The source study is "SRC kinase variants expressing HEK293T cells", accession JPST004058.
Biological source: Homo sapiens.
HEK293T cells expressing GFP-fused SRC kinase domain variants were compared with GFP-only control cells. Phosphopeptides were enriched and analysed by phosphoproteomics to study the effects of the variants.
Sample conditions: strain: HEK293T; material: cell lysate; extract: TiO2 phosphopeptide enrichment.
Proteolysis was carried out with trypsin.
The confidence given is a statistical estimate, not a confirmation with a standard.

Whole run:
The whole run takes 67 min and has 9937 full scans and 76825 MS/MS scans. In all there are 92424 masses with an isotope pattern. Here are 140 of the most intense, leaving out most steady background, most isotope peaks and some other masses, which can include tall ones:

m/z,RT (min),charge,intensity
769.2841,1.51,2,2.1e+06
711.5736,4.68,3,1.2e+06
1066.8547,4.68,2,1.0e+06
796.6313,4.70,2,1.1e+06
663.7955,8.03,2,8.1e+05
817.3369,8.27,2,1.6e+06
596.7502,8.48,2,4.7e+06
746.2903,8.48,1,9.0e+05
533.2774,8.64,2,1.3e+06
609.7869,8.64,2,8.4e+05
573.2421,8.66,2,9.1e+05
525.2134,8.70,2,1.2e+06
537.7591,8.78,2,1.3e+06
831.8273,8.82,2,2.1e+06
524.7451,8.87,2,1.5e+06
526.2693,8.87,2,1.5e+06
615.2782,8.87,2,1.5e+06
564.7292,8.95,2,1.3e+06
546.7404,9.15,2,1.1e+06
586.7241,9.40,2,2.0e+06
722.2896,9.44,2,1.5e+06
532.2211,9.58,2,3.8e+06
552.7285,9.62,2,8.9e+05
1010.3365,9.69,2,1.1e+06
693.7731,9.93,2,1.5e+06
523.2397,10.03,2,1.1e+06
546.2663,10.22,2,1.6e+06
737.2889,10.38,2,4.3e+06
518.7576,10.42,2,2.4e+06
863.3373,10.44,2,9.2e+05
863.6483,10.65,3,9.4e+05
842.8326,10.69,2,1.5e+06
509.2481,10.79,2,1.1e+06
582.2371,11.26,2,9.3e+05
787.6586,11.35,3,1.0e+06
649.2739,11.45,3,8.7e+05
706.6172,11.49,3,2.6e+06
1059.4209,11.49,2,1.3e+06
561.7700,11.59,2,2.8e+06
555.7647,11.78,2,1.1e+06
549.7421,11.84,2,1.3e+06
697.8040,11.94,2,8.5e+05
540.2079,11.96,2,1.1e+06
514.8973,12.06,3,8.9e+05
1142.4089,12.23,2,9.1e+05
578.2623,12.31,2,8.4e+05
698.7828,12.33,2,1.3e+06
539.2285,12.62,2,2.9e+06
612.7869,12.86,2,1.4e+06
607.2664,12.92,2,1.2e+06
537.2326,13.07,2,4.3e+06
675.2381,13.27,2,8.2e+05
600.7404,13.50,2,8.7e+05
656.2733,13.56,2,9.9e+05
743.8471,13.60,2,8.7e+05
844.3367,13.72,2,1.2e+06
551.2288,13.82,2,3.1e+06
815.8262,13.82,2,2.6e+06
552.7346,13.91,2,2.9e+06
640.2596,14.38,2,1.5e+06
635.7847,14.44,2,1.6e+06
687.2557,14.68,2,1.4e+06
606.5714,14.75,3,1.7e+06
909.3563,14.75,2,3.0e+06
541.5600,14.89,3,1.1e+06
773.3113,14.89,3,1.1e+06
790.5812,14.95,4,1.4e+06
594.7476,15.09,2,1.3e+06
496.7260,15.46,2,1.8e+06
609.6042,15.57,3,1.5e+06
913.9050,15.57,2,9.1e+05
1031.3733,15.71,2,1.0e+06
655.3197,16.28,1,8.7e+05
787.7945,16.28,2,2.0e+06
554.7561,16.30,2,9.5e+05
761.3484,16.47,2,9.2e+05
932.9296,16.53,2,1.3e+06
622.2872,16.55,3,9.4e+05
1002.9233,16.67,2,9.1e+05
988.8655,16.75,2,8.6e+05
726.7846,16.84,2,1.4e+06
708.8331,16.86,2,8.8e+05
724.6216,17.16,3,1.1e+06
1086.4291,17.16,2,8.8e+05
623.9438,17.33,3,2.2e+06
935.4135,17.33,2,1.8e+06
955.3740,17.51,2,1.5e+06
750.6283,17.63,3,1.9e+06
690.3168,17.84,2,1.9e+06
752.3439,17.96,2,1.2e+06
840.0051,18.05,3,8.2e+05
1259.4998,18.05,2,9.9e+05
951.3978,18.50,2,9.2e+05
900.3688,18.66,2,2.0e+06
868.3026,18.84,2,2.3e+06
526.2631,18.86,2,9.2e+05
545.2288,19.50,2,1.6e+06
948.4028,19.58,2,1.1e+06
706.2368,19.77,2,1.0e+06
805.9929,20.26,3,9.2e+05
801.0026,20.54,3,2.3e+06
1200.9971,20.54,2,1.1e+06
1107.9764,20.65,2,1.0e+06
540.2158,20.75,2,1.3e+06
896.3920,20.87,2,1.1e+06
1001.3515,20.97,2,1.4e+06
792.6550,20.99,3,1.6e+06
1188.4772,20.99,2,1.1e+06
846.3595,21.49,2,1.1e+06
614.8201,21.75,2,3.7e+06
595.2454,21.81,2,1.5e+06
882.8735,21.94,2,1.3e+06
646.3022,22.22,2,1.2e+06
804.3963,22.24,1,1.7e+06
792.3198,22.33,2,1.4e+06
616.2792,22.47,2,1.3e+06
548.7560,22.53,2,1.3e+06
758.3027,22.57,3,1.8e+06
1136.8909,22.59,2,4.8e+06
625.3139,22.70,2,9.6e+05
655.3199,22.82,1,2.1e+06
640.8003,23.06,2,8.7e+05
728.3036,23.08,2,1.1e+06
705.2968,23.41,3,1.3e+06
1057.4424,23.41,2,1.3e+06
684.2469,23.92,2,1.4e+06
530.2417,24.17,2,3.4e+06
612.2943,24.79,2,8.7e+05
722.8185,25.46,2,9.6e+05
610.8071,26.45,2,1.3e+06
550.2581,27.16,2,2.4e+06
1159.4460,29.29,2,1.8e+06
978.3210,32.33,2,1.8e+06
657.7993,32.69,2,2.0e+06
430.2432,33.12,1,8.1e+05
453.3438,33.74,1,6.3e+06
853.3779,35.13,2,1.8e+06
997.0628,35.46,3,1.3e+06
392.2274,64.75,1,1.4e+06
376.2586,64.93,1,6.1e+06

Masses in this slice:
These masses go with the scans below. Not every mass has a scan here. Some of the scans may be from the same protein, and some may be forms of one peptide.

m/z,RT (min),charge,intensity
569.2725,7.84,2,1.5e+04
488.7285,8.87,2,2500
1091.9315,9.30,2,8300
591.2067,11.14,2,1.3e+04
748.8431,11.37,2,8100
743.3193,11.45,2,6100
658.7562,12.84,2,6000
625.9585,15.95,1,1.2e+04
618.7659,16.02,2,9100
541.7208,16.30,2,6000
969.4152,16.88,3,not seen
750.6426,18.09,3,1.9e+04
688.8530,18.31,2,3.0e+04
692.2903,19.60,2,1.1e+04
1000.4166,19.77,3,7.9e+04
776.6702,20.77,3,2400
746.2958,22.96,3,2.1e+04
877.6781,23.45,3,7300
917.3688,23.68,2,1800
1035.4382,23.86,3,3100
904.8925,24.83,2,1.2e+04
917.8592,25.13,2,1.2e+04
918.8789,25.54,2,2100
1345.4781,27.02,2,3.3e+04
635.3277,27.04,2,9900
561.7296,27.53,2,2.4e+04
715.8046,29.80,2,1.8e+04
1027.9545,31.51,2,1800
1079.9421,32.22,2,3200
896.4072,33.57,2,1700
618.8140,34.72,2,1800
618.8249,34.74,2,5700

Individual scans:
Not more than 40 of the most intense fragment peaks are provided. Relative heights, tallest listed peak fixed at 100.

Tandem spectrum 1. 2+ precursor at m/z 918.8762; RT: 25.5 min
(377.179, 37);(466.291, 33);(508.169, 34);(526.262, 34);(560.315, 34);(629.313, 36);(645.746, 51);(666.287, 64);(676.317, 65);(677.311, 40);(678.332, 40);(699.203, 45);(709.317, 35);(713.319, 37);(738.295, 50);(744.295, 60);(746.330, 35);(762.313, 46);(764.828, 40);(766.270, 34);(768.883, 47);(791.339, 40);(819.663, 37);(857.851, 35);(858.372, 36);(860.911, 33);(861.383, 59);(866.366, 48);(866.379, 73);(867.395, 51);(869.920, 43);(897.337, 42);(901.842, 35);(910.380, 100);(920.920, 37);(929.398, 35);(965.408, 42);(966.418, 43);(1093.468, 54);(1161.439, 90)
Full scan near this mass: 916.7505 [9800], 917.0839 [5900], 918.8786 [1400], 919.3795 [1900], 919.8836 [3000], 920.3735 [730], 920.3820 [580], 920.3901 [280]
First choice: QSSLT(ph)FQSSDPEQM(ox)R [70%]; else QSS(ph)LTFQSSDPEQM(ox)R [15%]; else QS(ph)SLTFQSSDPEQM(ox)R [5%]
The site of the modification is ambiguous.
Source protein: Cordon-bleu protein-like 1 (COBLL1, Q53SF7)
Fragment matches under the best match:
| m/z | ion |
|---|---|
| 676.32 | y5 |
| 744.30 | b6 |
| 791.34 | y6 |
| 910.38 | parent-NH3++ |
| 965.41 | y8 |
| 966.42 | y8 isotope |
| 1093.47 | y9 |
| 1161.44 | b10 |

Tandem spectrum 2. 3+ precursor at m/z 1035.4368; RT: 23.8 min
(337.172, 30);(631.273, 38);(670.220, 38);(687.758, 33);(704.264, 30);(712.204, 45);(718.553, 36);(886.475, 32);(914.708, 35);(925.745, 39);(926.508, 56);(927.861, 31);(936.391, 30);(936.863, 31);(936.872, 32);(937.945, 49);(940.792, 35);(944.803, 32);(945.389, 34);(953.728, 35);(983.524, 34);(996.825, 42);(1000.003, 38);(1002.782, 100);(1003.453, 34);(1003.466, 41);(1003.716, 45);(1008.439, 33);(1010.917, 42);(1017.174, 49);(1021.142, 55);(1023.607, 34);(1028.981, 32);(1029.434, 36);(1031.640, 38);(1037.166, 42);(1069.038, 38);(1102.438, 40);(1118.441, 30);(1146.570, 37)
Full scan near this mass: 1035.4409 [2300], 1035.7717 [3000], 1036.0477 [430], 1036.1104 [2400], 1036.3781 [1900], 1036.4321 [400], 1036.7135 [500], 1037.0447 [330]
First choice: EQDNSES(ph)PNGRTS(ph)PLVSQNNEQGSTLR [15%]; else EQDNSES(ph)PNGRTSPLVS(ph)QNNEQGSTLR [10%]; else EQDNS(ph)ESPNGRTS(ph)PLVSQNNEQGSTLR [10%]; else EQDNS(ph)ESPNGRTSPLVS(ph)QNNEQGSTLR [5%]
The site of the modification is ambiguous.
Source protein: Probable JmjC domain-containing histone demethylation protein 2C (JMJD1C, Q15652), if the peptide is right
Fragment matches under the best match:
| m/z | ion |
|---|---|
| 927.86 | b16-NH3++ |
| 1002.78 | parent-H3PO4+++ |
| 1003.47 | y18-H2O++ |
| 1029.43 | parent-H2O+++ |
| 1069.04 | y20-H3PO4++ |
| 1146.57 | y10 |

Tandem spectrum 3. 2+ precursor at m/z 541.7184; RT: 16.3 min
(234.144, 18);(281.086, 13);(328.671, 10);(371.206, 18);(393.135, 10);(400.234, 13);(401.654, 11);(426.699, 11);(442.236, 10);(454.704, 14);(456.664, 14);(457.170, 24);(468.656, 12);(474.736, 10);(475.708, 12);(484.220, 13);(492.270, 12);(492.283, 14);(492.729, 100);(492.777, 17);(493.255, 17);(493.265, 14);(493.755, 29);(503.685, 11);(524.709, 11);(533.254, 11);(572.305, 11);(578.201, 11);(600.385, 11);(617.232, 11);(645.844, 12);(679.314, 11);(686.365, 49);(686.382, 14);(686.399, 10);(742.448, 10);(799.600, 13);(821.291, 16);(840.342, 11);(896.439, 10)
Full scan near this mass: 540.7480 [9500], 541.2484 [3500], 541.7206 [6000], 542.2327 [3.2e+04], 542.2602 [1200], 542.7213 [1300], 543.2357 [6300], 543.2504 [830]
First choice: NS(ph)DPFAHSK [99%]
Source protein: 1-phosphatidylinositol 3-phosphate 5-kinase (PIKFYVE, Q9Y2I7)
Fragment matches:
| m/z | ion |
|---|---|
| 234.14 | y2 |
| 371.21 | y3 |
| 442.24 | y4 |
| 492.73 | parent-H3PO4++ |
| 686.37 | y6 |

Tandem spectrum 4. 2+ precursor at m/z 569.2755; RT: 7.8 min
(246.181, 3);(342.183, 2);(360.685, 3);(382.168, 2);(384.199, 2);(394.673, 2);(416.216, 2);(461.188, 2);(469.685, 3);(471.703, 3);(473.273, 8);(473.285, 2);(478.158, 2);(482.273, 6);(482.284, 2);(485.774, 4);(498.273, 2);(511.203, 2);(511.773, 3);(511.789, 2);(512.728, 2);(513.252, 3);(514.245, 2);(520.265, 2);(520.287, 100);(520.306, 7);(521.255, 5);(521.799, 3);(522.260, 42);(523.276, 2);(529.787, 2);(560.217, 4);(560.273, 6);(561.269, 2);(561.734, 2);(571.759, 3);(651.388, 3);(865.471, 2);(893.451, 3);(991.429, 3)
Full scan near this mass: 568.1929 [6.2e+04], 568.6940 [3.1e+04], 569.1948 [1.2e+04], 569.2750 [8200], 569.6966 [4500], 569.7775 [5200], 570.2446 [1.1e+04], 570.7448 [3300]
First choice: S(ph)QSRPQQVK [85%]
Source protein: Prickle-like protein 1 (PRICKLE1, Q96MT3)
Fragment matches:
| m/z | ion |
|---|---|
| 246.18 | y2 |
| 485.77 | y8++ |
| 520.29 | parent-H3PO4++ |
| 560.27 | parent-H2O++ |
| 893.45 | b8-H3PO4 |
| 991.43 | b8 |

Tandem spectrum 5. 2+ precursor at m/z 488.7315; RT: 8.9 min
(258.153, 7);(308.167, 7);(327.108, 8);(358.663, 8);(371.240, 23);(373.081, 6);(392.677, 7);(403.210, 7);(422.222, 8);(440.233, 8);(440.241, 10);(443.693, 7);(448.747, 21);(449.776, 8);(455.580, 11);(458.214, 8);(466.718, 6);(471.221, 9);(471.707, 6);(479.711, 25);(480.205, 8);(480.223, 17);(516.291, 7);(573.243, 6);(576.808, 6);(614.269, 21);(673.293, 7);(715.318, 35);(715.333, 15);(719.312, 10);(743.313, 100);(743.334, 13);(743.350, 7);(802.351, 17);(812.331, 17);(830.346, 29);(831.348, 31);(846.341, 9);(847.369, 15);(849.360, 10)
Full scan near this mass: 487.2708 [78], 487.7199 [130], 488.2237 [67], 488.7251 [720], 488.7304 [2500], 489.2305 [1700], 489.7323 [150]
First choice: TRIY(ph)ESK [35%]; else RTIY(ph)ESK [25%]
Different peptides fit this precursor.
Fragment matches under the best match:
| m/z | ion |
|---|---|
| 258.15 | b2 |
| 371.24 | b3 |
| 614.27 | b4 |
| 715.32 | a5 |
| 743.31 | b5 |
| 802.35 | a6 |
| 812.33 | b6-H2O |
| 830.35 | b6 |
| 831.35 | b6 isotope |

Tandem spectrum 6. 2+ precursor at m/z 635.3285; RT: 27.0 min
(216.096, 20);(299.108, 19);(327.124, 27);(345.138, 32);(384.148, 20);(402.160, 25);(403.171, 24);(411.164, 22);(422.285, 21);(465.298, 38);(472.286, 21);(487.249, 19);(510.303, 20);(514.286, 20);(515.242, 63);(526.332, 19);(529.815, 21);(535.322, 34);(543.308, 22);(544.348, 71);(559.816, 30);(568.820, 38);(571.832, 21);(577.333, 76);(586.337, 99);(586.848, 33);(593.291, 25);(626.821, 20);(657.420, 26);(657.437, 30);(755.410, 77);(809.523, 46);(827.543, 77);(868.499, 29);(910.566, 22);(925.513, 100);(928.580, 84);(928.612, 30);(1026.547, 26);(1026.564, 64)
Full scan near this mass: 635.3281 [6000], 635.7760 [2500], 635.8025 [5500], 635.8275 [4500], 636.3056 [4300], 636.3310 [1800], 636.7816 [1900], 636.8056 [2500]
First choice: NETGLLSS(ph)IKK [80%]; else NETGLLS(ph)SIKK [15%]
The site of the modification is ambiguous.
Source protein: CTD small phosphatase-like protein 2 (CTDSPL2, Q05D32)
Fragment matches under the best match:
| m/z | ion |
|---|---|
| 216.10 | a2 |
| 327.12 | b3-H2O |
| 345.14 | b3 |
| 384.15 | b4-H2O |
| 402.16 | b4 |
| 487.25 | a5 |
| 515.24 | b5 |
| 544.35 | y5-H3PO4 |
| 586.34 | parent-H3PO4++ |
| 626.82 | parent-NH3++ |
| 657.44 | y6-H3PO4 |
| 755.41 | y6 |
| 827.54 | y8-H3PO4 |
| 868.50 | y7 |
| 925.51 | y8 |
| 928.58 | y9-H3PO4 |
| 1026.56 | y9 |

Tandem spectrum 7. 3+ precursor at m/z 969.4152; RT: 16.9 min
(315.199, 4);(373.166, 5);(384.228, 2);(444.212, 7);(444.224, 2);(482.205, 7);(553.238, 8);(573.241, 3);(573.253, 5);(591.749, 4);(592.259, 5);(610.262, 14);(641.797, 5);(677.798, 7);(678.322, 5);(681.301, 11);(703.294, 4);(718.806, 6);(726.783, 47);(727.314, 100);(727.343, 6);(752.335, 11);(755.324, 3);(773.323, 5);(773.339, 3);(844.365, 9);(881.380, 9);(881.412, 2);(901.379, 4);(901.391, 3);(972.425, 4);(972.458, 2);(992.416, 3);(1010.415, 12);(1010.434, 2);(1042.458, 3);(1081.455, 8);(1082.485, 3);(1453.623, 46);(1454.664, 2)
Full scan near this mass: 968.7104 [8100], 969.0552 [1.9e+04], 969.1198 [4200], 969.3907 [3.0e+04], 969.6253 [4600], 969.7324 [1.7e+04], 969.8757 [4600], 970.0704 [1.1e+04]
First choice: VNTEDHQGEYVC(cam)EALNDS(ph)GKTATSAK picked at isotope +2 [15%]; else VNTEDHQGEYVC(cam)EALNDSGKTATS(ph)AK picked at isotope +2 [15%]; else VNTEDHQGEYVC(cam)EALNDSGKT(ph)ATSAK picked at isotope +2 [5%]; else VNTEDHQGEYVC(cam)EALNDSGKTAT(ph)SAK picked at isotope +2 [5%]
The site of the modification is ambiguous.
Source protein: Titin (TTN, Q8WZ42), if the peptide is right
Fragment matches under the best match:
| m/z | ion |
|---|---|
| 444.21 | b4 |
| 881.38 | b8 |
| 992.42 | b9-H2O |
| 1010.42 | b9 |
| 1454.66 | y14-H2O |

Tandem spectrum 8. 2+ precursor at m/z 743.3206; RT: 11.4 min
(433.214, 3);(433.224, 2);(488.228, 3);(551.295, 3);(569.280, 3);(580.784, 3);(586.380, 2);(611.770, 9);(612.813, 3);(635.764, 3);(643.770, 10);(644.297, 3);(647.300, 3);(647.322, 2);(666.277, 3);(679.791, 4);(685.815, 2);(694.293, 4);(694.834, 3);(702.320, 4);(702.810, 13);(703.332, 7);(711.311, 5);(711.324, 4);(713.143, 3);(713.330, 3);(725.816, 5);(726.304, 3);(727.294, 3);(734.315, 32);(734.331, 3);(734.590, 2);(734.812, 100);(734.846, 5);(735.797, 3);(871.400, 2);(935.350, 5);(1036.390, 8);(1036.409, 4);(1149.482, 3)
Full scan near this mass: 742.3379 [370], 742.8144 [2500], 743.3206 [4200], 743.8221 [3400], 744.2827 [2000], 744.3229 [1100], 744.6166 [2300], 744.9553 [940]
First choice: QAHLTNQY(ph)M(ox)QR [99%]
Source protein: Polyadenylate-binding protein 1 (PABPC1, P11940)
Fragment matches:
| m/z | ion |
|---|---|
| 433.22 | b4-NH3 |
| 551.30 | b5 |
| 611.77 | y9-CH4SO++ |
| 643.77 | y9++ |
| 647.32 | b6-H2O |
| 711.32 | parent-CH4SO++ |
| 734.32 | parent-H2O++ |
| 734.81 | parent-NH3++ |
| 935.35 | y6 |
| 1036.39 | y7 |
| 1036.41 | b8 |
| 1149.48 | y8 |

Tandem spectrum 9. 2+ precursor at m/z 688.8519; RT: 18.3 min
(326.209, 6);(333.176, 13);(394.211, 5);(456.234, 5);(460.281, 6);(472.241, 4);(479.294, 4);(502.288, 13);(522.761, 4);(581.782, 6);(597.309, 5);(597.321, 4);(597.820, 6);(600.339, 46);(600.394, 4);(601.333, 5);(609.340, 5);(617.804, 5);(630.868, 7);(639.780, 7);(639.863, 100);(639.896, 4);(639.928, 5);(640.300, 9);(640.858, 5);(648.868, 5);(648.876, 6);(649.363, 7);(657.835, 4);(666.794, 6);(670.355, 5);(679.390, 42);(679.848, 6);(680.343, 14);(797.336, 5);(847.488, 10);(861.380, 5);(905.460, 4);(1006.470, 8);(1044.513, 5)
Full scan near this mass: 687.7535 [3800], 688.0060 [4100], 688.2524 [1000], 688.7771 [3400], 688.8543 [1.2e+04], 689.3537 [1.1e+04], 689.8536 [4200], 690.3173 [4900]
First choice: LTRPAAS(ph)PAVGEK [99%]
Source protein: CLK4-associating serine/arginine rich protein (CLASRP, Q8N2M8)
Fragment matches:
| m/z | ion |
|---|---|
| 333.18 | y3 |
| 502.29 | b11-H3PO4++ |
| 522.76 | b10++ |
| 581.78 | y11++ |
| 600.34 | y6 |
| 639.86 | parent-H3PO4++ |
| 679.39 | b7-H3PO4 |
| 679.85 | parent-H2O++ |
| 680.34 | parent-NH3++ |
| 847.49 | b9-H3PO4 |
| 1006.47 | y10 |
| 1044.51 | b10 |

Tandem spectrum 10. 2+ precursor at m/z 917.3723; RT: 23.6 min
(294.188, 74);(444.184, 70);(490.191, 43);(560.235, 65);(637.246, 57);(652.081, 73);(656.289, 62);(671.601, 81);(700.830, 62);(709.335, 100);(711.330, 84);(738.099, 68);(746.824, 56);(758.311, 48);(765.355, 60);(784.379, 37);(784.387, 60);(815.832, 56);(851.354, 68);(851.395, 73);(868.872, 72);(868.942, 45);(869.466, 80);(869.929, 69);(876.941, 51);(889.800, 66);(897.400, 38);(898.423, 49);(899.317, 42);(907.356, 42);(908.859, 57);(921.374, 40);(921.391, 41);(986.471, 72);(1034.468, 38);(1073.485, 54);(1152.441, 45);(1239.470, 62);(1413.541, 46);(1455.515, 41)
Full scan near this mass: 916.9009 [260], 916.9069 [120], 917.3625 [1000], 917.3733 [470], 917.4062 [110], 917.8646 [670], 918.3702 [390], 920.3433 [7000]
First choice: GFDTSSSSS(ph)NSAASSSFK [30%]; else GFDTSSSS(ph)SNSAASSSFK [30%]; else GFDTSSS(ph)SSNSAASSSFK [20%]
The site of the modification is ambiguous.
Source protein: Nuclear pore complex protein Nup153 (NUP153, P49790), if the peptide is right
Fragment matches under the best match:
| m/z | ion |
|---|---|
| 490.19 | b5-H2O |
| 784.39 | y8 |
| 898.42 | y9 |
| 908.86 | parent-NH3++ |
| 1152.44 | y11 |
| 1239.47 | y12 |
| 1413.54 | y14 |

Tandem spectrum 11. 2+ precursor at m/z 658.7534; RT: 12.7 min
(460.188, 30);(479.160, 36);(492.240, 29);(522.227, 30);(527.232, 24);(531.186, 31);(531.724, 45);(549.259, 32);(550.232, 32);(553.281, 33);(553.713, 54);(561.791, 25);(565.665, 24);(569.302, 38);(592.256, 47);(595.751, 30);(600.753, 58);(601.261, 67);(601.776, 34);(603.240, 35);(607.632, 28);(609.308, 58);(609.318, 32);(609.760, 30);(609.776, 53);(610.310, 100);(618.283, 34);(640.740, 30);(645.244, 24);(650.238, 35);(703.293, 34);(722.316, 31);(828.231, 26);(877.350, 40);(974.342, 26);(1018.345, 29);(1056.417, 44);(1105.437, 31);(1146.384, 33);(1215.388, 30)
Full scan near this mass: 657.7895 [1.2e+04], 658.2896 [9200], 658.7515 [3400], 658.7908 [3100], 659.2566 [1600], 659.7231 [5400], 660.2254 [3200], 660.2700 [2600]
First choice: LDAS(ph)EEEDSNK [85%]
Source protein: Zinc finger Ran-binding domain-containing protein 2 (ZRANB2, O95218)
Fragment matches:
| m/z | ion |
|---|---|
| 460.19 | y8-H3PO4++ |
| 592.26 | y5 |
| 609.76 | parent-H3PO4++ |
| 650.24 | parent-NH3++ |
| 703.29 | y6-H2O |
| 1105.44 | y10-H3PO4 |

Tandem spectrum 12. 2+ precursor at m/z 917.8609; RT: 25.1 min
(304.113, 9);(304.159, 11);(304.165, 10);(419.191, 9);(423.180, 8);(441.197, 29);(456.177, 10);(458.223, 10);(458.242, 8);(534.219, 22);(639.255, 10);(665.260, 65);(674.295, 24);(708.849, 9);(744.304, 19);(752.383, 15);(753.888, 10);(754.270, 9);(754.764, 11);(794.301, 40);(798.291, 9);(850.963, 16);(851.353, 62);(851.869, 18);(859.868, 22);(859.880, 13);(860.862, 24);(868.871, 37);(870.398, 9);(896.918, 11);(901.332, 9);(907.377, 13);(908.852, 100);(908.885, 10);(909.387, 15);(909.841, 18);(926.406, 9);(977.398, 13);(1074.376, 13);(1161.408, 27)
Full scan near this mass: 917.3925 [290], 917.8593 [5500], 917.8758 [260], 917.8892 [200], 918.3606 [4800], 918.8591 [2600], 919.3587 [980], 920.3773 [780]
First choice: QLSESESS(ph)LEMDDER [98%]
Source protein: Coiled-coil domain-containing protein 6 (CCDC6, Q16204)
Fragment matches:
| m/z | ion |
|---|---|
| 304.11 | int(SES) |
| 304.16 | y2 |
| 419.19 | y3 |
| 441.20 | b4-NH3 |
| 458.22 | b4 |
| 534.22 | y4 |
| 665.26 | y5 |
| 674.30 | b6 |
| 744.30 | b7-NH3 |
| 794.30 | y6 |
| 868.87 | parent-H3PO4++ |
| 907.38 | y7 |
| 908.85 | parent-H2O++ |
| 1074.38 | y8 |
| 1161.41 | y9 |

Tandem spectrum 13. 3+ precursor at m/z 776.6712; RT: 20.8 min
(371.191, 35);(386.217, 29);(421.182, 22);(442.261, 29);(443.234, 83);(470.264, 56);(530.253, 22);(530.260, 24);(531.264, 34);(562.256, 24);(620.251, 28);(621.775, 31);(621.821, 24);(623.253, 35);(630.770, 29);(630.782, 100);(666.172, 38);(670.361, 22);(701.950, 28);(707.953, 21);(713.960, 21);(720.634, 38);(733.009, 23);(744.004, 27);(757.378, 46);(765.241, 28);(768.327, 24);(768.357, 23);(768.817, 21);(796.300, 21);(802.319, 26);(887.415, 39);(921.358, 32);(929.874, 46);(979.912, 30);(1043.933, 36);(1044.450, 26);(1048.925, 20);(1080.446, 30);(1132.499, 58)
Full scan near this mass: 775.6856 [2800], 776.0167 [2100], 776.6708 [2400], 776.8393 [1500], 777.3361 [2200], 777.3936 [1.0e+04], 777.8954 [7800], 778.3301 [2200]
First choice: GLAEVQQDGEAEEGATS(ph)DGEKK [45%]; else GLAEVQQDGEAEEGAT(ph)SDGEKK [15%]
The site of the modification is ambiguous.
Source protein: A-kinase anchor protein 12 (AKAP12, Q02952), if the peptide is right
Fragment matches under the best match:
| m/z | ion |
|---|---|
| 371.19 | b4 |
| 470.26 | b5 |
| 744.00 | parent-H3PO4+++ |
| 921.36 | y17-NH3++ |
| 929.87 | y17++ |
| 1043.93 | y19++ |
| 1132.50 | y11-H3PO4 |

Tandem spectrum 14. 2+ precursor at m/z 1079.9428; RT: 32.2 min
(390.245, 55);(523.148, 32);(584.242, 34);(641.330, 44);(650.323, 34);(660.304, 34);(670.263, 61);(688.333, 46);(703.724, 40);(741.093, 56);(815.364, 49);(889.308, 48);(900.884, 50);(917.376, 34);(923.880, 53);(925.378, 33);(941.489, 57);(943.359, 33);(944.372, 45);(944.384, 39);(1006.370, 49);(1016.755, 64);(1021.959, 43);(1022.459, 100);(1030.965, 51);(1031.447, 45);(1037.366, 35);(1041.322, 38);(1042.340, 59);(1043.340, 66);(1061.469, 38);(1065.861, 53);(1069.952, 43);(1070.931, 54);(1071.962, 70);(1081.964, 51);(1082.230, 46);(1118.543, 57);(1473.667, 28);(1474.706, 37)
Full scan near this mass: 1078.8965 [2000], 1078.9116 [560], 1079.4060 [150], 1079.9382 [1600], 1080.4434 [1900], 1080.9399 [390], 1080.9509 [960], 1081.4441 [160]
First choice: GESSASS(ph)PEEPEEITC(cam)LEK [35%]; else GESSAS(ph)SPEEPEEITC(cam)LEK [20%]
The site of the modification is ambiguous.
Source protein: A-kinase anchor protein 12 (AKAP12, Q02952), if the peptide is right
Fragment matches under the best match:
| m/z | ion |
|---|---|
| 650.32 | y5 |
| 815.36 | y14-H3PO4++ |
| 943.36 | b10-H3PO4 |
| 1030.97 | parent-H3PO4++ |
| 1041.32 | b10 |
| 1070.93 | parent-H2O++ |
| 1118.54 | y9 |
| 1473.67 | y12 |

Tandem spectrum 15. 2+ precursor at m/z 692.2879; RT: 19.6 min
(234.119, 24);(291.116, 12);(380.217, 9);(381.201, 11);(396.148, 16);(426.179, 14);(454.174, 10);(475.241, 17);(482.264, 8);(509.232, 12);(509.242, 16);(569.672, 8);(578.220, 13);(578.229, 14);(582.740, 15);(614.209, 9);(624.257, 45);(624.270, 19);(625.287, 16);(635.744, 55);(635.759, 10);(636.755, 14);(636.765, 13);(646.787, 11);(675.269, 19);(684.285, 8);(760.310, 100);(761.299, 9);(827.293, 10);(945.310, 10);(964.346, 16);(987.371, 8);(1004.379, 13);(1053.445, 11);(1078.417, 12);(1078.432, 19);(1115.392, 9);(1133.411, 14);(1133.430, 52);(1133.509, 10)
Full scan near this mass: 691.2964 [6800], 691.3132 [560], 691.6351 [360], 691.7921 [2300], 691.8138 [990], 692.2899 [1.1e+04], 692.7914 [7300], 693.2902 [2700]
First choice: LHEEDPY(ph)IC(cam)K [99%]
Source protein: Zinc finger protein 639 (ZNF639, Q9UID6)
Fragment matches:
| m/z | ion |
|---|---|
| 454.17 | int(PY(ph)I) |
| 509.23 | b4 |
| 624.26 | b5 |
| 635.74 | y9++ |
| 760.31 | y5 |
| 964.35 | b7 |
| 1004.38 | y7 |
| 1133.43 | y8 |

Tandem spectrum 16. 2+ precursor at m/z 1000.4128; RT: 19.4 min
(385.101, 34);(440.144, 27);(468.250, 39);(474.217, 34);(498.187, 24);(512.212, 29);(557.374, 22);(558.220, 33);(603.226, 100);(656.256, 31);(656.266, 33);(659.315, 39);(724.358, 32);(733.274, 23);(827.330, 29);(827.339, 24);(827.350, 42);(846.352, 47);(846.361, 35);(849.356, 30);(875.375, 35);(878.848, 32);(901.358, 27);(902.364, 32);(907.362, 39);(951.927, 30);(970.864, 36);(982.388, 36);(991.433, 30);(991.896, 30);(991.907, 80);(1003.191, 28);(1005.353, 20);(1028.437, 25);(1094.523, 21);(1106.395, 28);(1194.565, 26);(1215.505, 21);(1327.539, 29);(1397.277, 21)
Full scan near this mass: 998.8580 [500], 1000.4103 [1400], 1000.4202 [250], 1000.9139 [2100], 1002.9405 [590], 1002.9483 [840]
First choice: SVGDDEELQQNESGTS(ph)PK [70%]; else SVGDDEELQQNESGT(ph)SPK [10%]; else SVGDDEELQQNES(ph)GTSPK [10%]
The site of the modification is ambiguous.
Source protein: Zinc finger protein 40 (HIVEP1, P15822)
Fragment matches under the best match:
| m/z | ion |
|---|---|
| 512.21 | y4 |
| 603.23 | b6 |
| 656.27 | y6 |
| 827.34 | b8-H2O |
| 878.85 | y15++ |
| 907.36 | y16++ |
| 991.90 | parent-NH3++ |
| 1215.51 | b11 |
| 1327.54 | b12-NH3 |

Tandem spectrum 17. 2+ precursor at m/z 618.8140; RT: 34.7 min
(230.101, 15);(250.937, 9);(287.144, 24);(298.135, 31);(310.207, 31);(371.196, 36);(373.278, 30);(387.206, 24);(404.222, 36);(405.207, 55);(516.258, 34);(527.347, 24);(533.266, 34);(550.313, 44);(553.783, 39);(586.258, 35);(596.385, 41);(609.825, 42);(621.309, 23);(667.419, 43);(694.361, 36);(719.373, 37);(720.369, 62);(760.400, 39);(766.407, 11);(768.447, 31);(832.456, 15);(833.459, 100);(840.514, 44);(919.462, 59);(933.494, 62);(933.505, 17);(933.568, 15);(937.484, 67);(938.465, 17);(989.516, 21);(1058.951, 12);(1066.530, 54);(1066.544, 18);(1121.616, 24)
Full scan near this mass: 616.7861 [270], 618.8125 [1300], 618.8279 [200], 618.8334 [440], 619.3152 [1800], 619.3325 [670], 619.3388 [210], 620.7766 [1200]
First choice: GLEATAS(ph)PGLLK [99%]
Source protein: Sal-like protein 2 (SALL2, Q9Y467)
Fragment matches:
| m/z | ion |
|---|---|
| 371.20 | b4 |
| 596.39 | y6-H3PO4 |
| 667.42 | y7-H3PO4 |
| 694.36 | y6 |
| 919.46 | y9-H2O |
| 937.48 | y9 |
| 1066.53 | y10 |

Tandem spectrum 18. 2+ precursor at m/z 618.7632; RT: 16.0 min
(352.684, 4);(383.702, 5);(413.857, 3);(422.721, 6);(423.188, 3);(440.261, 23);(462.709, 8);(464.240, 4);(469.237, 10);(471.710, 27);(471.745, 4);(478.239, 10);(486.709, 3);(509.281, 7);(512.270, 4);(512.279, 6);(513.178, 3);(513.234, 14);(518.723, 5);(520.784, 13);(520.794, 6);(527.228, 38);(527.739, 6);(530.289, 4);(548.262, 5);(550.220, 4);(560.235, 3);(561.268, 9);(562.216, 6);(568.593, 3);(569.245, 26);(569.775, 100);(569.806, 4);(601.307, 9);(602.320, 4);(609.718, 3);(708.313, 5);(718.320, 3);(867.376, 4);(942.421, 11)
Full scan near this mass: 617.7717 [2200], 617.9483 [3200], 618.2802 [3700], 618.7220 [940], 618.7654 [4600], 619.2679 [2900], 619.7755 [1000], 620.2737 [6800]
First choice: IT(ph)PHTS(ph)PAPR [95%]
Source protein: PAN2-PAN3 deadenylation complex subunit PAN3 (PAN3, Q58A45)
Fragment matches:
| m/z | ion |
|---|---|
| 422.72 | y8-H3PO4++ |
| 423.19 | y7++ |
| 440.26 | y4 |
| 462.71 | y8-H2O++ |
| 471.71 | y8++ |
| 509.28 | y5-H3PO4 |
| 513.23 | y9-H3PO4++ |
| 562.22 | y9++ |
| 569.78 | parent-H3PO4++ |
| 708.31 | y6 |
| 867.38 | b8-H3PO4 |
| 942.42 | y8 |

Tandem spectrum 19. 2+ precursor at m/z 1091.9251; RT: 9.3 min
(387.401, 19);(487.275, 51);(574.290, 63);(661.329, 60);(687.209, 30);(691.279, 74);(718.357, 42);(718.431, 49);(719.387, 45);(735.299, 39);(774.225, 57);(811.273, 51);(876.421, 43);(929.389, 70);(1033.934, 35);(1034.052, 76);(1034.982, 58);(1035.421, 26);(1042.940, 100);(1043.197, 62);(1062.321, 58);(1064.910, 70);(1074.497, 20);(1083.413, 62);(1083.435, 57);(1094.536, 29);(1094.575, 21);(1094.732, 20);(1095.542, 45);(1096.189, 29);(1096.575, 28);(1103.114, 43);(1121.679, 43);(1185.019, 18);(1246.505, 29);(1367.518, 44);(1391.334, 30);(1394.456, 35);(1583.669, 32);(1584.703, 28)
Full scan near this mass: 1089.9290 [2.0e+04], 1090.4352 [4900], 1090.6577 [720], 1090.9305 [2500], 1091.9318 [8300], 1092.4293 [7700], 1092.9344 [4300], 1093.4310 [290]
First choice: S(ph)SGNSSSSGSGSGSTSAGSSSPGAR [25%]; else SSGNSSSSGSGSGST(ph)SAGSSSPGAR [10%]; else SSGNSSSSGSGSGS(ph)TSAGSSSPGAR [10%]; else SSGNSSSSGSGSGSTS(ph)AGSSSPGAR [10%]
The site of the modification is ambiguous.
Source protein: Aspartyl/asparaginyl beta-hydroxylase (ASPH, Q12797), if the peptide is right
Fragment matches under the best match:
| m/z | ion |
|---|---|
| 574.29 | y6 |
| 661.33 | y7 |
| 687.21 | b7 |
| 718.36 | y8 |
| 774.23 | b8 |
| 876.42 | y10 |
| 1042.94 | parent-H3PO4++ |
| 1062.32 | b12 |
| 1083.41 | parent-NH3++ |
| 1367.52 | b17-H3PO4 |
| 1394.46 | b16 |
| 1583.67 | y19 |

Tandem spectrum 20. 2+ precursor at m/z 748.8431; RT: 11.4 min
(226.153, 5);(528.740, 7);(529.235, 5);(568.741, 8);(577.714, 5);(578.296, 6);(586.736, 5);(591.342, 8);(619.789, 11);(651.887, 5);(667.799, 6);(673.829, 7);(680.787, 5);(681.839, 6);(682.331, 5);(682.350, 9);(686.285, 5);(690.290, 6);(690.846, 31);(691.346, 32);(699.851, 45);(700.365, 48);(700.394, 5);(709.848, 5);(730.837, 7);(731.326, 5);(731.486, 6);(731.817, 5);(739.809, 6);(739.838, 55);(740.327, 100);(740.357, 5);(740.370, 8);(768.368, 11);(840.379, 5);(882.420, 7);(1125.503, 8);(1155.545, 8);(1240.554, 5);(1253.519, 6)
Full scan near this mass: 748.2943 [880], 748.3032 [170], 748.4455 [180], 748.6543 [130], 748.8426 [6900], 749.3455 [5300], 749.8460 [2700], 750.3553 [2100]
First choice: EELNENQST(ph)PKK [60%]; else EELNENQS(ph)TPKK [30%]
The site of the modification is ambiguous.
Source protein: Serine/threonine-protein kinase TAO1 (TAOK1, Q7L7X3)
Fragment matches under the best match:
| m/z | ion |
|---|---|
| 619.79 | y10++ |
| 699.85 | parent-H3PO4++ |
| 739.84 | parent-H2O++ |
| 740.33 | parent-NH3++ |
| 768.37 | y6 |
| 882.42 | y7 |
| 1125.50 | y9 |

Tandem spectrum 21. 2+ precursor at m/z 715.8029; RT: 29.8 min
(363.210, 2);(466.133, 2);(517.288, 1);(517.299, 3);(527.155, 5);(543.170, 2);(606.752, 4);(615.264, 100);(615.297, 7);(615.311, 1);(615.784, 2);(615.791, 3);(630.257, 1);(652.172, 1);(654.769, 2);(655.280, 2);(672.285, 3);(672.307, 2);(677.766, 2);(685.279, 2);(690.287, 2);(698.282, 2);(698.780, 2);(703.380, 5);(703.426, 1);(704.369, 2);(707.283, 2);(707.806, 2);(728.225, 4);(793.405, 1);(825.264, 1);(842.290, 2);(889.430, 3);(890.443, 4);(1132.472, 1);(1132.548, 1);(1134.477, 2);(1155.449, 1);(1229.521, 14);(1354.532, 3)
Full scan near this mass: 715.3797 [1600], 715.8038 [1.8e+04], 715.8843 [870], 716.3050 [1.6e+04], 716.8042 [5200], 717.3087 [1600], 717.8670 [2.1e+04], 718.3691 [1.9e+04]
First choice: SNPY(ph)GEWQEIK [99%]
Source protein: WW domain-binding protein 4 (WBP4, O75554)
Fragment matches:
| m/z | ion |
|---|---|
| 517.30 | y4 |
| 527.16 | int(PY(ph)GE) |
| 606.75 | y9-NH3++ |
| 615.26 | y9++ |
| 672.29 | y10++ |
| 703.38 | y5 |
| 707.28 | parent-NH3++ |
| 728.23 | b6 |
| 889.43 | y7 |
| 1132.47 | y8 |
| 1229.52 | y9 |

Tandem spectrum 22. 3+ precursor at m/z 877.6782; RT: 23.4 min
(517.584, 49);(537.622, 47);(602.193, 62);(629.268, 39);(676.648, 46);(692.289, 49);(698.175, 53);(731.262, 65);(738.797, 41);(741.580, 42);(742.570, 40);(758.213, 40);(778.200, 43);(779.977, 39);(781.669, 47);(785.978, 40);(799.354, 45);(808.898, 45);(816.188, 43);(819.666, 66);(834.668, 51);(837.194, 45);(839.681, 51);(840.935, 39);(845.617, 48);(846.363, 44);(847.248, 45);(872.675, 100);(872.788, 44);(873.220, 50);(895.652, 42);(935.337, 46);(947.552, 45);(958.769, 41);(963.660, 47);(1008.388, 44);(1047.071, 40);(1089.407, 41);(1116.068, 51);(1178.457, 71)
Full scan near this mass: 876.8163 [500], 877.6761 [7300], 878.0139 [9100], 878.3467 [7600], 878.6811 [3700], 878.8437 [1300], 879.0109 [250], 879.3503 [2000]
First choice: no confident match

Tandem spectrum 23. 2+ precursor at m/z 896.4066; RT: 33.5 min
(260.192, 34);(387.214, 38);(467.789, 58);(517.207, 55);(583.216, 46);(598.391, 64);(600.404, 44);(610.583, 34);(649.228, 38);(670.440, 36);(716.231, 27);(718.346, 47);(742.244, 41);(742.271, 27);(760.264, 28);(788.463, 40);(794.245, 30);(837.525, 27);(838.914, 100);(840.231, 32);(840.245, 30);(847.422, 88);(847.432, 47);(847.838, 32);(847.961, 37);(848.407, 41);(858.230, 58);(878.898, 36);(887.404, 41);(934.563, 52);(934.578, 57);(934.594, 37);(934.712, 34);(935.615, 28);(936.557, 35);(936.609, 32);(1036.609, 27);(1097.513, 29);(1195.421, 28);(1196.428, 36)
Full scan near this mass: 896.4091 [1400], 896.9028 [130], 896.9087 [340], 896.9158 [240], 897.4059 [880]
First choice: ESES(ph)DETPPAAPQLIK [45%]; else ES(ph)ESDETPPAAPQLIK [20%]; else ESESDET(ph)PPAAPQLIK [10%]
The site of the modification is ambiguous.
Source protein: H/ACA ribonucleoprotein complex subunit DKC1 (DKC1, O60832), if the peptide is right
Fragment matches under the best match:
| m/z | ion |
|---|---|
| 260.19 | y2 |
| 467.79 | y9++ |
| 598.39 | y5 |
| 760.26 | b7-H3PO4 |
| 837.53 | y8 |
| 840.23 | b7-H2O |
| 847.42 | parent-H3PO4++ |
| 858.23 | b7 |
| 887.40 | parent-H2O++ |
| 934.58 | y9 |

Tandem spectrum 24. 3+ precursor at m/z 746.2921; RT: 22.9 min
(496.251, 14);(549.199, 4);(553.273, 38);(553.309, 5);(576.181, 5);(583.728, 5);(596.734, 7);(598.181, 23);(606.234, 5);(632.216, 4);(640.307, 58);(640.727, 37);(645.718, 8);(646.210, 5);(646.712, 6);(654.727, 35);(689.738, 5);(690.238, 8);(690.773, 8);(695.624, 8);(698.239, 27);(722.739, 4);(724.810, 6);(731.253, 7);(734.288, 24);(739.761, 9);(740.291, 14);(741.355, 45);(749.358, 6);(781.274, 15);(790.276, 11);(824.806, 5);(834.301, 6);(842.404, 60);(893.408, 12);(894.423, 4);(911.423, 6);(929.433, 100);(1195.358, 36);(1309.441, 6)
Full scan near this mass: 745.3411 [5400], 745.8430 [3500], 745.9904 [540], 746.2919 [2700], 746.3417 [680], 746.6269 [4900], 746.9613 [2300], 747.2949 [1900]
First choice: DSTS(ph)QHDDDNISTTSGFSSR [40%]; else DS(ph)TSQHDDDNISTTSGFSSR [35%]; else DST(ph)SQHDDDNISTTSGFSSR [15%]
The site of the modification is ambiguous.
Source protein: Nuclear pore complex protein Nup153 (NUP153, P49790)
Fragment matches under the best match:
| m/z | ion |
|---|---|
| 496.25 | y4 |
| 549.20 | b10-H3PO4++ |
| 553.27 | y5 |
| 598.18 | b10++ |
| 640.31 | y6 |
| 645.72 | b11-H2O++ |
| 646.21 | b11-NH3++ |
| 646.71 | b11-NH3++ isotope |
| 654.73 | b11++ |
| 698.24 | b12++ |
| 739.76 | b13-H2O++ |
| 740.29 | parent-H2O+++ |
| 741.36 | y7 |
| 790.28 | b14-H2O++ |
| 842.40 | y8 |
| 911.42 | y9-H2O |
| 929.43 | y9 |
| 1195.36 | b10 |

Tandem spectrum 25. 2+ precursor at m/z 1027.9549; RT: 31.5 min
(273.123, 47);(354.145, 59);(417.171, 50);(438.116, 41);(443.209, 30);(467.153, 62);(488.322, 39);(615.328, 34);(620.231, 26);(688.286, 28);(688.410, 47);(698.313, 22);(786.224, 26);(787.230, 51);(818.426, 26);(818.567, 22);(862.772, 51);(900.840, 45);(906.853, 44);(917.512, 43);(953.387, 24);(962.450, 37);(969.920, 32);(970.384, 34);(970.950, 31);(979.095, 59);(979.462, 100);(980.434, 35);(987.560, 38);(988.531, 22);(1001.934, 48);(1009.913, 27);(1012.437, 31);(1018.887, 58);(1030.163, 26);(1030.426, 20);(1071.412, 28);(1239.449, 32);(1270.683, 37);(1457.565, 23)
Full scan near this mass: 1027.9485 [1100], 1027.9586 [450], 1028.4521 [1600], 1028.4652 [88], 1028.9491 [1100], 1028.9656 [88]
First choice: NGTSGSDS(ph)PGQAVEAEEIVK [50%]; else NGTSGS(ph)DSPGQAVEAEEIVK [5%]
The site of the modification is ambiguous.
Source protein: CTD small phosphatase-like protein 2 (CTDSPL2, Q05D32), if the peptide is right
Fragment matches under the best match:
| m/z | ion |
|---|---|
| 273.12 | b3 |
| 417.17 | b5 |
| 786.22 | b8 |
| 970.38 | b11-H3PO4 |

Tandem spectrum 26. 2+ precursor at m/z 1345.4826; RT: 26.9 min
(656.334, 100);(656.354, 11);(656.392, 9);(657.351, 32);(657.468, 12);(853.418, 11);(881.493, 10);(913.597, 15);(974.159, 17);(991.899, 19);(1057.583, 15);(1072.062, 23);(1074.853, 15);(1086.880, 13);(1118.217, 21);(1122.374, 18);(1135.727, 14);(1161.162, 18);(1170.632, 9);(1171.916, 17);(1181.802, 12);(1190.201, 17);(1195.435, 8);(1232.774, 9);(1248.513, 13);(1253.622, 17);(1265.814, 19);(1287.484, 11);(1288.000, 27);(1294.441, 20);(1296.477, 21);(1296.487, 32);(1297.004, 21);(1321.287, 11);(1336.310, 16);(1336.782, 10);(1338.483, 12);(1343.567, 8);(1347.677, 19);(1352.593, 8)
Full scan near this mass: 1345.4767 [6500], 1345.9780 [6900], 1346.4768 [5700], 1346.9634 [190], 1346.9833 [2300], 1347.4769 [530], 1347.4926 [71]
First choice: NYAGEEEEEGSGS(ph)S(ph)EGFDPPATDR [40%]; else NYAGEEEEEGS(ph)GSS(ph)EGFDPPATDR [5%]; else NY(ph)AGEEEEEGSGSS(ph)EGFDPPATDR [5%]
The site of the modification is ambiguous.
Source protein: Y-box-binding protein 3 (YBX3, P16989), if the peptide is right
Fragment matches under the best match:
| m/z | ion |
|---|---|
| 656.33 | y6 |
| 1195.44 | b11 |
| 1296.49 | parent-H3PO4++ |

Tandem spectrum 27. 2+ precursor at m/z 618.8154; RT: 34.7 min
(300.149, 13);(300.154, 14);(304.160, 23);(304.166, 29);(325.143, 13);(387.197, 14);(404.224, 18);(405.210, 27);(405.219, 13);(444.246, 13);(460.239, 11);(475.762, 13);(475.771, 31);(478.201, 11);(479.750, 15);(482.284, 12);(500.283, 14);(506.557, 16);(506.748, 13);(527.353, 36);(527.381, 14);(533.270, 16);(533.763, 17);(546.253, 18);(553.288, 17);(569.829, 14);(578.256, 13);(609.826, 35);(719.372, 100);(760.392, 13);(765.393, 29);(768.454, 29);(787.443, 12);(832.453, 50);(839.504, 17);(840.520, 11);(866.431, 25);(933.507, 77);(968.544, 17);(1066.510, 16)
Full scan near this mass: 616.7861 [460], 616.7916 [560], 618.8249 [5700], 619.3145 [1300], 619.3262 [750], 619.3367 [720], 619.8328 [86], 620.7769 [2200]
First choice: GLEATAS(ph)PGLLK [80%]
Source protein: Sal-like protein 2 (SALL2, Q9Y467), if the peptide is right
Fragment matches:
| m/z | ion |
|---|---|
| 300.15 | b3 |
| 460.24 | y9-H2O++ |
| 527.35 | y5 |
| 533.76 | y10++ |
| 569.83 | parent-H3PO4++ |
| 765.39 | y7 |
| 768.45 | y8-H3PO4 |
| 839.50 | y9-H3PO4 |
| 866.43 | y8 |
| 968.54 | y10-H3PO4 |
| 1066.51 | y10 |

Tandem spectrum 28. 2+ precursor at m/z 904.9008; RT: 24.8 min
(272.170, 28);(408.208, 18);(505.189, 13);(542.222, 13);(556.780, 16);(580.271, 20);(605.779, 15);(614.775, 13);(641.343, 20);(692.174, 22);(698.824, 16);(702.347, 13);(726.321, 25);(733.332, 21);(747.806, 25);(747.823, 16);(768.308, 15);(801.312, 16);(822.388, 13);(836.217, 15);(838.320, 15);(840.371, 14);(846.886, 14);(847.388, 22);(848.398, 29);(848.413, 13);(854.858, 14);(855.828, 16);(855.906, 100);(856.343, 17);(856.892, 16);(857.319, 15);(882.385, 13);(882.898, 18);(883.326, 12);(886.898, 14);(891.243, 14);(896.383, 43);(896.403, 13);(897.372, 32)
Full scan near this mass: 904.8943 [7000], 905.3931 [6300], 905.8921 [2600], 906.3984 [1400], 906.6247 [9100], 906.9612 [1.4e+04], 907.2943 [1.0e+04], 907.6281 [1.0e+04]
First choice: NSLPAS(ph)PAHQLSSS(ph)PR [65%]; else NSLPAS(ph)PAHQLSS(ph)SPR [10%]; else NSLPAS(ph)PAHQLS(ph)SSPR [5%]
The site of the modification is ambiguous.
Source protein: Histone-lysine N-methyltransferase, H3 lysine-79 specific (DOT1L, Q8TEK3)
Fragment matches under the best match:
| m/z | ion |
|---|---|
| 272.17 | y2 |
| 580.27 | y10++ |
| 614.78 | y11-H3PO4++ |
| 698.82 | y13-H3PO4++ |
| 726.32 | y6 |
| 747.81 | y13++ |
| 801.31 | b8-NH3 |
| 855.91 | parent-H3PO4++ |
| 896.38 | parent-NH3++ |

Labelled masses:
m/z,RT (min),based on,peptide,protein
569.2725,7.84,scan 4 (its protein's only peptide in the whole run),S(ph)QSRPQQVK,PRICKLE1 (rests on one peptide)
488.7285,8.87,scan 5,TRIY(ph)ESK (only a guess),-
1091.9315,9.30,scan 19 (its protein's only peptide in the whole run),S(ph)SGNSSSSGSGSGSTSAGSSSPGAR (only a guess),"ASPH, if the peptide is right (rests on one peptide)"
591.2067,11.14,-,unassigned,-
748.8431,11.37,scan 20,EELNENQST(ph)PKK (site uncertain),TAOK1
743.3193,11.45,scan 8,QAHLTNQY(ph)M(ox)QR,PABPC1
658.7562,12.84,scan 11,LDAS(ph)EEEDSNK,ZRANB2
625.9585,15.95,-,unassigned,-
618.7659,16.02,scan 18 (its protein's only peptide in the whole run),IT(ph)PHTS(ph)PAPR,PAN3 (rests on one peptide)
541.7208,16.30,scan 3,NS(ph)DPFAHSK,PIKFYVE
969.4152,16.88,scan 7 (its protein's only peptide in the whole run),VNTEDHQGEYVC(cam)EALNDS(ph)GKTATSAK picked at isotope +2 (only a guess),"TTN, if the peptide is right (rests on one peptide)"
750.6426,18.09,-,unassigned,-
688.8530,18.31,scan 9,LTRPAAS(ph)PAVGEK,CLASRP
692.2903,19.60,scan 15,LHEEDPY(ph)IC(cam)K,ZNF639
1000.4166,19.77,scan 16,SVGDDEELQQNESGTS(ph)PK (site uncertain),HIVEP1
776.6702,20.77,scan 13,GLAEVQQDGEAEEGATS(ph)DGEKK (only a guess),"AKAP12, if the peptide is right"
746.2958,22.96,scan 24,DSTS(ph)QHDDDNISTTSGFSSR (site uncertain),NUP153
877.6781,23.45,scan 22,unassigned,-
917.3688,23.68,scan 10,GFDTSSSSS(ph)NSAASSSFK (only a guess),"NUP153, if the peptide is right"
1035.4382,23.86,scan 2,EQDNSES(ph)PNGRTS(ph)PLVSQNNEQGSTLR (only a guess),"JMJD1C, if the peptide is right"
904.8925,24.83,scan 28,NSLPAS(ph)PAHQLSSS(ph)PR (site uncertain),DOT1L
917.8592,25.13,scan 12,QLSESESS(ph)LEMDDER,CCDC6
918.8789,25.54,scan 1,QSSLT(ph)FQSSDPEQM(ox)R (site uncertain),COBLL1
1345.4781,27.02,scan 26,NYAGEEEEEGSGS(ph)S(ph)EGFDPPATDR (only a guess),"YBX3, if the peptide is right"
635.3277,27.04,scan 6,NETGLLSS(ph)IKK (site uncertain),CTDSPL2
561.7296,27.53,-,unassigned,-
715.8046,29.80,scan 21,SNPY(ph)GEWQEIK,WBP4
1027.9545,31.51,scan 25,NGTSGSDS(ph)PGQAVEAEEIVK (uncertain),"CTDSPL2, if the peptide is right"
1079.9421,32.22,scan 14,GESSASS(ph)PEEPEEITC(cam)LEK (only a guess),"AKAP12, if the peptide is right"
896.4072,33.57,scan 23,ESES(ph)DETPPAAPQLIK (only a guess),"DKC1, if the peptide is right"
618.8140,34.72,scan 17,GLEATAS(ph)PGLLK,SALL2
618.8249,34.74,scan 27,GLEATAS(ph)PGLLK (uncertain),"SALL2, if the peptide is right"